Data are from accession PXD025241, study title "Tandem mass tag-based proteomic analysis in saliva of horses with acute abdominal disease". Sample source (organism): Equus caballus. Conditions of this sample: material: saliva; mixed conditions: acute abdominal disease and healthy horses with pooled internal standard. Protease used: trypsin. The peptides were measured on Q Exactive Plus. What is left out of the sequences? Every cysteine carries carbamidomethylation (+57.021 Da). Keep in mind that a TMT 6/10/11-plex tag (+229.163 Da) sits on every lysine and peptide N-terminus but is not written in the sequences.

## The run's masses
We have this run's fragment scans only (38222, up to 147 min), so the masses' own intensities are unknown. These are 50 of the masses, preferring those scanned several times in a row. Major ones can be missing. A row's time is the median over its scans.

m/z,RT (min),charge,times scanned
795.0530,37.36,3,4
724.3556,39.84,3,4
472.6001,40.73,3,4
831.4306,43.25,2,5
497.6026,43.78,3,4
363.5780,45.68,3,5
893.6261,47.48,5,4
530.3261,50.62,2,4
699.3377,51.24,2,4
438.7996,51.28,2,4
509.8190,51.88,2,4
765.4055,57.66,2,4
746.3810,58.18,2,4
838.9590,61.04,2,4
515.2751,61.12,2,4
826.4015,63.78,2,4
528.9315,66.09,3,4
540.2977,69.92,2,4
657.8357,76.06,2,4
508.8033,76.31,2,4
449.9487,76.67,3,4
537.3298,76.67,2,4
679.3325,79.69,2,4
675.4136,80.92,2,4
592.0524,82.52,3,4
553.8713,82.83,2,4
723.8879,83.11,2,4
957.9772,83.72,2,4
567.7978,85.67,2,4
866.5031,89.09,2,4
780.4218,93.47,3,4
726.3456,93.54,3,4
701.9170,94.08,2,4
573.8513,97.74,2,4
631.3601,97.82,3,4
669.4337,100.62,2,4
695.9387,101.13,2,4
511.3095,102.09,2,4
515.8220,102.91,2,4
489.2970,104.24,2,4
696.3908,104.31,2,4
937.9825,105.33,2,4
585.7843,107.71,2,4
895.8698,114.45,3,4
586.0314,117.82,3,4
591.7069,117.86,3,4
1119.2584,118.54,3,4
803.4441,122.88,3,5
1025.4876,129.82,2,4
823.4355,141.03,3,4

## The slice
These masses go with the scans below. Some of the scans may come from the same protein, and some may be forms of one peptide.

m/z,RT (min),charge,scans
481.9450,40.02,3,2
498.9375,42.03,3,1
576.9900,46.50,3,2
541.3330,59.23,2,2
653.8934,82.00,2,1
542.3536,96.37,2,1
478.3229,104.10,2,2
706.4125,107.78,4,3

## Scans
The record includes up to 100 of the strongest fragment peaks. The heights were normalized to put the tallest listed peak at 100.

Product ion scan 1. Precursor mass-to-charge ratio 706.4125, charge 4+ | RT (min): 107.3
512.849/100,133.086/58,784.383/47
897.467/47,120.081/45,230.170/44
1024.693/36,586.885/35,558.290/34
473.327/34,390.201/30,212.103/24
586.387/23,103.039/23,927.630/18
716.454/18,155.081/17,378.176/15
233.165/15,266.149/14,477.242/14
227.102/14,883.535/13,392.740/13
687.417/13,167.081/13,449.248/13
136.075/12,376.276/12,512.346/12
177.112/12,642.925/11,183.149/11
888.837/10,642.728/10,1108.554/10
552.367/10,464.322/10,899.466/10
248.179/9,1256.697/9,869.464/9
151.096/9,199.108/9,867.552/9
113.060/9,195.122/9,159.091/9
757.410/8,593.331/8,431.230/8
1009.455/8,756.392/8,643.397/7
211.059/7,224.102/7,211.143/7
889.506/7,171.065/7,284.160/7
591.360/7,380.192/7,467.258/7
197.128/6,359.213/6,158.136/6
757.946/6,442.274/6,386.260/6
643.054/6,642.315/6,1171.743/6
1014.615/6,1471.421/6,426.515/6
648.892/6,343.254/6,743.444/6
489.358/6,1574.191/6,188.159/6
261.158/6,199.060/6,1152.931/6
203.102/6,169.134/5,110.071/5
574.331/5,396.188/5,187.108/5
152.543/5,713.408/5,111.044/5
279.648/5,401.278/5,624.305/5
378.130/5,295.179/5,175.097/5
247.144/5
Peaks accounted for: y1+ (376.276), y2+ (473.327), y4+ (927.630), y4++ (464.322), y5+ (1024.693), y5++ (512.849), y6+ (1171.743), y6++ (586.387), y7++ (642.925), y8++ (716.454), y12+++ (591.360), y14+++ (642.728), b1+ (390.201), b3+ (558.290), b5+ (784.383), b6+ (897.467), b9+ (1108.554), a5+ (756.392), internal-PGG (212.103), internal-PAP (266.149), internal-PSV (284.160), internal-PGGPS (396.188), internal-PSVF (431.230), internal-PPK (552.367), imm. F (120.081), cleaved tag (230.170)
Peptide call: CPAPELPGGPSVFIFPPKPK
P(correct): 99%
Source protein: Immunoglobulin heavy constant mu (IGHM, H9GZQ9)

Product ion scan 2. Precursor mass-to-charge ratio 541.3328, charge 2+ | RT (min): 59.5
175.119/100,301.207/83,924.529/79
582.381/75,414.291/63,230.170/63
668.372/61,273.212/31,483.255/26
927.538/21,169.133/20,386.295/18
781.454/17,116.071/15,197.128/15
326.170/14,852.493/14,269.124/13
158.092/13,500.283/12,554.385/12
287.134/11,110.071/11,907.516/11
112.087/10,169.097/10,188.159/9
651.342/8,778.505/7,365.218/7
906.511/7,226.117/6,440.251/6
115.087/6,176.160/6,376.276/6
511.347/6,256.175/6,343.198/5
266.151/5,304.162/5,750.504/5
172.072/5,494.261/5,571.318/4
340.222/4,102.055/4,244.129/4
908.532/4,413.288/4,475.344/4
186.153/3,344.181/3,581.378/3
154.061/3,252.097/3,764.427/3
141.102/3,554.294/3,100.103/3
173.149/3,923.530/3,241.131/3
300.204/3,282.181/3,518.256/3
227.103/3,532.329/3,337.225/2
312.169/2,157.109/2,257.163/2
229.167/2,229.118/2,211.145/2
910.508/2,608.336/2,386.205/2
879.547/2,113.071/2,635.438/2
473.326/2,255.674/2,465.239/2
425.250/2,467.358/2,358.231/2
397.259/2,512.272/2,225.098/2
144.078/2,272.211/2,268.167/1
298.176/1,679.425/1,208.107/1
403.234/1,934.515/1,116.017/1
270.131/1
Peaks accounted for: y1+ (175.119), y2+ (304.162), y3+ (403.234), y4+ (500.283), y5+ (571.318), y6+ (668.372), y7+ (781.454), b1+ (301.207), b2+ (414.291), b3+ (511.347), b4+ (582.381), b5+ (679.425), b6+ (778.505), y1-H2O+ (157.109), y1-NH3+ (158.092), y2-NH3+ (287.134), y3-NH3+ (386.205), y4-NH3+ (483.255), y5-NH3+ (554.294), y6-NH3+ (651.342), y6-NH3++ (326.170), y7-NH3+ (764.427), a1+ (273.212), a2+ (386.295), a4+ (554.385), a6+ (750.504), precursor-H2O++ (532.329), internal-PA-CO (141.102), internal-PA (169.097), internal-PV-CO (169.133), internal-PV (197.128), internal-LP (211.145), internal-VE (229.118), internal-PAP (266.151), internal-APV (268.167), internal-LPA (282.181), internal-PAPV (365.218), internal-PAPVE (494.261), imm. E (102.055), imm. R-NH3 (112.087), cleaved tag (230.170)
Peptide call: ALPAPVER
P(correct): 99%
Source protein: Immunoglobulin heavy constant mu (IGHM, H9GZQ9)

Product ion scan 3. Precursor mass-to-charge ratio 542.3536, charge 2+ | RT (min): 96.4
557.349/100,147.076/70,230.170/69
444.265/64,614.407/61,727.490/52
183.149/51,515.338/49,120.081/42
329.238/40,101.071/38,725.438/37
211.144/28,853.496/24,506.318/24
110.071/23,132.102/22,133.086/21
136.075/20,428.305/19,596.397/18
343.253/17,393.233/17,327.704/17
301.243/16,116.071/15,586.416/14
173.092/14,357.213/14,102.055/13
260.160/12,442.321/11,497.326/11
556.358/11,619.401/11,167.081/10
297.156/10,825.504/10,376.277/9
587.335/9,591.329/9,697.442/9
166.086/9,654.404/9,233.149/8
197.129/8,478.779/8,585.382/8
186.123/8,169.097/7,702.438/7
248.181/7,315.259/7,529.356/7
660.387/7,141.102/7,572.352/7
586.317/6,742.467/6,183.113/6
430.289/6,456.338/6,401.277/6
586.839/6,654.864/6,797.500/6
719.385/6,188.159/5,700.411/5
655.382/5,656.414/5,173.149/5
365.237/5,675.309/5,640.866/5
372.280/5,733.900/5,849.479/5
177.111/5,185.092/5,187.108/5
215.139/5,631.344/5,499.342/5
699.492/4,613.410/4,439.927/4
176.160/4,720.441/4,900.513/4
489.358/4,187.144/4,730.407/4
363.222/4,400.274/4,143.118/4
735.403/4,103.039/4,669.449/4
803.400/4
Peaks accounted for: y1+ (147.076), y2+ (260.160), y3+ (357.213), b1+ (329.238), b2+ (428.305), b3+ (515.338), b4+ (614.407), b5+ (727.490), b3-H2O+ (497.326), b4-H2O+ (596.397), a1+ (301.243), a5+ (699.492), imm. Q (101.071), cleaved tag (230.170)
Peptide call: VVSVLPIQ
P(correct): 99%
Source protein: Immunoglobulin heavy constant mu (IGHM, H9GZQ9)

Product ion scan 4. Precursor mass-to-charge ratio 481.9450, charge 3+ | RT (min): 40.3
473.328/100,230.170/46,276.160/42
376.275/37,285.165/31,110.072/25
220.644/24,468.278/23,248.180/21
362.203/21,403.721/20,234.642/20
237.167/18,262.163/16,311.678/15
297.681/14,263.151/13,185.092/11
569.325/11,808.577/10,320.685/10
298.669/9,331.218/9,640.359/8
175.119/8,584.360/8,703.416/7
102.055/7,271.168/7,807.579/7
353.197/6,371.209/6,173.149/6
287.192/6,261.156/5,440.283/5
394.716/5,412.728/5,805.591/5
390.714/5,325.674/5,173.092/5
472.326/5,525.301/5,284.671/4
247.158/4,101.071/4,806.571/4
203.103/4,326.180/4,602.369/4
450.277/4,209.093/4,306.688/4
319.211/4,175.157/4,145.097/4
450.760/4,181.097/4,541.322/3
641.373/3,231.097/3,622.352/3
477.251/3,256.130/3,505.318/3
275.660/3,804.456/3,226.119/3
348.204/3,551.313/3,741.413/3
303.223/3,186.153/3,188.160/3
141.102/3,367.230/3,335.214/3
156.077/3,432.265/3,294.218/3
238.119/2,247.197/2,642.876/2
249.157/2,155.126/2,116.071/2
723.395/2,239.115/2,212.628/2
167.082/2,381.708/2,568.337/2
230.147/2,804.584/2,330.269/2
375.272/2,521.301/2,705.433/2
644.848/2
Peaks accounted for: y1+ (376.275), y2+ (473.328), y2++ (237.167), y3+ (602.369), y4+ (703.416), y5+ (804.456), b1+ (331.218), b2+ (468.278), b2++ (234.642), b3+ (569.325), b3++ (285.165), b4+ (640.359), b4++ (320.685), b5+ (741.413), b5++ (371.209), y3-H2O+ (584.360), b3-H2O+ (551.313), b3-H2O++ (276.160), b4-H2O+ (622.352), b4-H2O++ (311.678), b5-H2O+ (723.395), b5-H2O++ (362.203), b6-H2O++ (412.728), b7-H2O++ (477.251), a1+ (303.223), a2+ (440.283), internal-TA-CO (145.097), internal-TA (173.092), internal-TT-H2O (185.092), internal-TT (203.103), internal-TE (231.097), internal-HT (239.115), imm. E (102.055), imm. H (110.072), cleaved tag (230.170)
Peptide call: THTATTEPK
P(correct): 99%
Source protein: Immunoglobulin heavy constant mu (IGHM, H9GZQ9)

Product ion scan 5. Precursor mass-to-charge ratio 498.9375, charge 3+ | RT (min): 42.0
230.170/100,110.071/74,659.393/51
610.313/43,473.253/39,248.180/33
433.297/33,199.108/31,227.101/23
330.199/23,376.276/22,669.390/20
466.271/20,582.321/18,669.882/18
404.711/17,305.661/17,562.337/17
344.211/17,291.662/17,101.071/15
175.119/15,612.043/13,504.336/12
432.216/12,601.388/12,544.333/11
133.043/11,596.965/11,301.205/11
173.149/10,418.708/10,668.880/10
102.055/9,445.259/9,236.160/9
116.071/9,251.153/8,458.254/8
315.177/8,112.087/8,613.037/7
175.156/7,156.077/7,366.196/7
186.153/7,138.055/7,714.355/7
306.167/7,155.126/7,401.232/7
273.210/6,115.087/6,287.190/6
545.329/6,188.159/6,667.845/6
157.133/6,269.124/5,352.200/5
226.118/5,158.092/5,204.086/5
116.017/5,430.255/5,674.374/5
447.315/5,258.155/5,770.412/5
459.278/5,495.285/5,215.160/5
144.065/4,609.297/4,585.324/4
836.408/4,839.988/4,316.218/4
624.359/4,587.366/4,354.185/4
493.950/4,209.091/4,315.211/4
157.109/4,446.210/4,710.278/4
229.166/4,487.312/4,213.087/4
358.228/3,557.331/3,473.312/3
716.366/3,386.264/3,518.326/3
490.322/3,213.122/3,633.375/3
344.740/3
Peaks accounted for: y1+ (376.276), y2+ (433.297), y3+ (562.337), y4+ (659.393), y4++ (330.199), b1+ (344.211), b2+ (473.253), b3+ (610.313), b3++ (305.661), b4++ (354.185), b5+ (836.408), b5++ (418.708), y3-H2O+ (544.333), a1+ (316.218), a2+ (445.259), a3+ (582.321), imm. E (102.055), imm. H (110.071), cleaved tag (230.170)
Peptide call: NEHPEPEGK
P(correct): 99%
Source protein: Immunoglobulin heavy constant mu (IGHM, H9GZQ9)

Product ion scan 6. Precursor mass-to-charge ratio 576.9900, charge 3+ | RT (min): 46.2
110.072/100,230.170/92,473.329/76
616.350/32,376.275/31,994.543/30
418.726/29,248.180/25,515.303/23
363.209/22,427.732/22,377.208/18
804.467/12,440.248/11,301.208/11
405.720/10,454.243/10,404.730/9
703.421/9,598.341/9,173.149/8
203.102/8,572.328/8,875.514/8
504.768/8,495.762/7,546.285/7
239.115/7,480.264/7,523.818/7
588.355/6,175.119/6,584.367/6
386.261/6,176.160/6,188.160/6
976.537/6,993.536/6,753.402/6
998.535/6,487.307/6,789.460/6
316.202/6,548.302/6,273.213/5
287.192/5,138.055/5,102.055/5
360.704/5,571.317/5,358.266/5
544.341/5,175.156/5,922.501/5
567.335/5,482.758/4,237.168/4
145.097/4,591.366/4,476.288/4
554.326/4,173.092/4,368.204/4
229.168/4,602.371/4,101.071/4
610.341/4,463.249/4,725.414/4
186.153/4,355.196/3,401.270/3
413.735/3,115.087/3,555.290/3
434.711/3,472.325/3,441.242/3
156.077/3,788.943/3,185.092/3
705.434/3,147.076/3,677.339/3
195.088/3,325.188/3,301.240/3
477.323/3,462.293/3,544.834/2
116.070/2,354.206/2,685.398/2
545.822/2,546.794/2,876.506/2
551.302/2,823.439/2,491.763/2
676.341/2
Compared with scan 4, this peptide measures about 285.14 Da heavier. Shared peaks include scan 4's y1+, y2+, y2++, y3+, y4+ and y5+. Moved by the same mass, divided by the ion's charge: that scan's b1+ to 616.350 (b4+ here), b2+ to 753.402 (b5+ here), b2++ to 377.208 (b5++ here), b3++ to 427.732 (b6++ here), b4++ to 463.249 (b7++ here).
Peaks accounted for: y1+ (376.275), y2+ (473.329), y2++ (237.168), y3+ (602.371), y4+ (703.421), y5+ (804.467), b1+ (287.192), b2+ (386.261), b3+ (515.303), b4+ (616.350), b5+ (753.402), b5++ (377.208), b6++ (427.732), b7++ (463.249), y7-NH3++ (480.264), y8-H2O++ (548.302), b4-H2O+ (598.341), b5-H2O++ (368.204), b6-H2O++ (418.726), b7-H2O++ (454.243), b8-H2O++ (504.768), b9-H2O++ (555.290), a2+ (358.266), a3+ (487.307), a4+ (588.355), a5+ (725.414), precursor-NH3+++ (571.317), internal-TA-CO (145.097), internal-TA (173.092), internal-TT-H2O (185.092), internal-TT (203.102), internal-TH (239.115), imm. E (102.055), imm. H (110.072), cleaved tag (230.170)
Peptide call: GVETHTATTEPK
P(correct): 99%
Source protein: Immunoglobulin heavy constant mu (IGHM, H9GZQ9)

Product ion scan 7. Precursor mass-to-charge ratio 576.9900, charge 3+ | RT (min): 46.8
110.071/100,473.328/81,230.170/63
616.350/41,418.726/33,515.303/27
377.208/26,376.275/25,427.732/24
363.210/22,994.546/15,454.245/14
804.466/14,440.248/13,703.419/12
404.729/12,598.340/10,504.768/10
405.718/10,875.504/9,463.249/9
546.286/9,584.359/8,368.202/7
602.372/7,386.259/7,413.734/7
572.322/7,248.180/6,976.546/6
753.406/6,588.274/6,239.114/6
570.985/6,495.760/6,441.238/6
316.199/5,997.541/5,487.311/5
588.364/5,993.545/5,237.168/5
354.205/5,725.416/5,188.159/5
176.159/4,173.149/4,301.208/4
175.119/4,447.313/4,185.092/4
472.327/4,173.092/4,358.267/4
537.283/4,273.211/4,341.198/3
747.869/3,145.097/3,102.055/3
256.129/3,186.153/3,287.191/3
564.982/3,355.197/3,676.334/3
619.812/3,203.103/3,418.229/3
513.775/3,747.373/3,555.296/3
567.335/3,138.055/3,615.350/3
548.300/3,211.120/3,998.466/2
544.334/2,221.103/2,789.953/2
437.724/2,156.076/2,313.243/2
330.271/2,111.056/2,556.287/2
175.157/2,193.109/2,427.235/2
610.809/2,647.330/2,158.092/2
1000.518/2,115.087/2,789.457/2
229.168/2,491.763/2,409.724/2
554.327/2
Same precursor as scan 6. Recurring here: scan 6's b6++, b7++, y1+, y2+, y2++, y3+, y4+ and y5+.
Peaks accounted for: y1+ (376.275), y2+ (473.328), y2++ (237.168), y3+ (602.372), y4+ (703.419), y5+ (804.466), y6+ (875.504), y7+ (976.546), b1+ (287.191), b2+ (386.259), b3+ (515.303), b4+ (616.350), b5+ (753.406), b5++ (377.208), b6++ (427.732), b7++ (463.249), b8++ (513.775), y3-H2O+ (584.359), y8-H2O++ (548.300), b4-H2O+ (598.340), b5-H2O++ (368.202), b6-H2O++ (418.726), b7-H2O++ (454.245), b8-H2O++ (504.768), b9-H2O++ (555.296), b10-H2O++ (619.812), a2+ (358.267), a3+ (487.311), a5+ (725.416), precursor-H2O+++ (570.985), internal-TA-CO (145.097), internal-TA (173.092), internal-TT-H2O (185.092), internal-TT (203.103), internal-TH-CO (211.120), internal-TH-H2O (221.103), internal-TH (239.114), imm. E (102.055), imm. H (110.071), cleaved tag (230.170)
Peptide call: GVETHTATTEPK
P(correct): 99%
Source protein: Immunoglobulin heavy constant mu (IGHM, H9GZQ9)

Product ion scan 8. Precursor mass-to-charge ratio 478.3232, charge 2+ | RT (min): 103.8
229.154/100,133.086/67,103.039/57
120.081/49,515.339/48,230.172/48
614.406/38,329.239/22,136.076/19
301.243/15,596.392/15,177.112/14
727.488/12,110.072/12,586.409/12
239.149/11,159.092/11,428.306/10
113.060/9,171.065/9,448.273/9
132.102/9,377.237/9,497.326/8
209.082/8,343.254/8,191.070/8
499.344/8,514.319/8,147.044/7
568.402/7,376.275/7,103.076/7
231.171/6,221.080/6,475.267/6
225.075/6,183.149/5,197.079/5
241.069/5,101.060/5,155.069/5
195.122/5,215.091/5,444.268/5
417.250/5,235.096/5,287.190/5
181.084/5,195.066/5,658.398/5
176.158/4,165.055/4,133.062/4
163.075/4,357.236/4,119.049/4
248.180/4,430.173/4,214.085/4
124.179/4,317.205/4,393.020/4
Compared with scan 3, the neutral mass is about 128.06 Da lighter. Recurring here: that scan's b1+, b2+, b3+, b4+ and b5+. Moved by the same mass: that scan's y2+ to 132.102 (y1+ here), y3+ to 229.154 (y2+ here).
Peaks accounted for: y1+ (132.102), y2+ (229.154), b1+ (329.239), b2+ (428.306), b3+ (515.339), b4+ (614.406), b5+ (727.488), b3-H2O+ (497.326), b4-H2O+ (596.392), a1+ (301.243), a4+ (586.409), cleaved tag (230.172)
Peptide call: VVSVLPI
P(correct): 98%
Source protein: Immunoglobulin heavy constant mu (IGHM, H9GZQ9)

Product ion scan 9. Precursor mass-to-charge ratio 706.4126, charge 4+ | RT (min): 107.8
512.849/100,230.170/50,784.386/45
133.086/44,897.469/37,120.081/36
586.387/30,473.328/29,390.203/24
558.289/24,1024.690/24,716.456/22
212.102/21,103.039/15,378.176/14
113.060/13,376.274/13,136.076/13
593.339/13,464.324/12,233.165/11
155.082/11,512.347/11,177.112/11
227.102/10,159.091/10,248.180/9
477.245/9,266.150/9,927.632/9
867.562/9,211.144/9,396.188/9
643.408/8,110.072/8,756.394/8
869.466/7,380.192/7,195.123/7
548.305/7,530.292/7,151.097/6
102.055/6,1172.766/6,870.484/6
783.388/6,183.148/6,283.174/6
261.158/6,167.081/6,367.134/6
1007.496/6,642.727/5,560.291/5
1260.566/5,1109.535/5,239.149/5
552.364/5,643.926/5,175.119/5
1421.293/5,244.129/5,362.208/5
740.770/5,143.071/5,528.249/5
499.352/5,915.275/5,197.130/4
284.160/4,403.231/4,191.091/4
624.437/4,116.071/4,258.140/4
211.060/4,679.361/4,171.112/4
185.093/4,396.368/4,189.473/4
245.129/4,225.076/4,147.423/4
The same precursor as scan 1. Shared peaks include that scan's y2+, y4+, y4++, y5+, y5++, y6++, y8++ and y14+++.
Peaks accounted for: y1+ (376.274), y2+ (473.328), y4+ (927.632), y4++ (464.324), y5+ (1024.690), y5++ (512.849), y6++ (586.387), y8++ (716.456), y14+++ (642.727), b1+ (390.203), b3+ (558.289), b5+ (784.386), b6+ (897.469), a1+ (362.208), a3+ (530.292), a5+ (756.394), internal-PG (155.082), internal-PS-H2O (167.081), internal-LP-CO (183.148), internal-PS (185.093), internal-LP (211.144), internal-PGG (212.102), internal-PE (227.102), internal-FI-CO (233.165), internal-FP (245.129), internal-FI (261.158), internal-PAP (266.150), internal-PSV (284.160), internal-PGGPS (396.188), imm. E (102.055), imm. F (120.081), cleaved tag (230.170)
Peptide call: CPAPELPGGPSVFIFPPKPK
P(correct): 99%
Source protein: Immunoglobulin heavy constant mu (IGHM, H9GZQ9)

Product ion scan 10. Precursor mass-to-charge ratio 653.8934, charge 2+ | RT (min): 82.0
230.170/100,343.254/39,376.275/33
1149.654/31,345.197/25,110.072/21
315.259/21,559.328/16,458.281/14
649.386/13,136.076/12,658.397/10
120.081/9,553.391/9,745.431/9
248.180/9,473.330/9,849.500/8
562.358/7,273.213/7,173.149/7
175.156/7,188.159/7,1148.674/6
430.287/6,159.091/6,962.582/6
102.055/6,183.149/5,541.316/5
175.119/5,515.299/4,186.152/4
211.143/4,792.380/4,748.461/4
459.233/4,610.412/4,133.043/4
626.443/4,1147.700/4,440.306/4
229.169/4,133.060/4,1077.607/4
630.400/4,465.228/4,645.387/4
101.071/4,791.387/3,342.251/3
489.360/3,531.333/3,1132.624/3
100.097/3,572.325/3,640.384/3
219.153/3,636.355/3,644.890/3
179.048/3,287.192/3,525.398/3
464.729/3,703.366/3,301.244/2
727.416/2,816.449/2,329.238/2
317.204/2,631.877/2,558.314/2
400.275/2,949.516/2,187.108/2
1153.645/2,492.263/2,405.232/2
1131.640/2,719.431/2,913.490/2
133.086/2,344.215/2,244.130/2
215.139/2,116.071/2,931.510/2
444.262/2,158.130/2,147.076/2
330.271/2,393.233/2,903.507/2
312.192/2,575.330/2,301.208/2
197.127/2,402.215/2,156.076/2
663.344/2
Peaks accounted for: y1+ (376.275), y2+ (562.358), y3+ (649.386), y4+ (748.461), y5+ (849.500), y6+ (962.582), b1+ (345.197), b2+ (458.281), b3+ (559.328), b4+ (658.397), b5+ (745.431), b6+ (931.510), b3-H2O+ (541.316), b4-H2O+ (640.384), b5-H2O+ (727.416), b6-H2O+ (913.490), a1+ (317.204), a2+ (430.287), a3+ (531.333), a4+ (630.400), a6+ (903.507), precursor-H2O++ (644.890), imm. W (159.091), cleaved tag (230.170), precursor-H2O++ isotope (645.387)
Peptide call: DLTVSWK
P(correct): 99%
Source protein: Immmunoglobulin lambda light chain variable region (IGL, A0A0A1E6F3)

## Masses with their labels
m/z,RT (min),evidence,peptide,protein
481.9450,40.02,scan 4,THTATTEPK,IGHM
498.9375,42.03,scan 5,NEHPEPEGK,IGHM
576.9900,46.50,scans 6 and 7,GVETHTATTEPK,IGHM
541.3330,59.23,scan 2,ALPAPVER,IGHM
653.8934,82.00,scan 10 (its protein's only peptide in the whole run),DLTVSWK,IGL (rests on one peptide)
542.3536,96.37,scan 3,VVSVLPIQ,IGHM
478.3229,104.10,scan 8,VVSVLPI,IGHM
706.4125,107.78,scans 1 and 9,CPAPELPGGPSVFIFPPKPK,IGHM

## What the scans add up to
- Scans 1, 2, 3, 4, 5, 6, 7, 8 and 9: 7 peptides of Immunoglobulin heavy constant mu (IGHM, H9GZQ9). These scans cover residues 236-255, 288-299, 309-316, 334-341 and 391-399 of its 525 residues.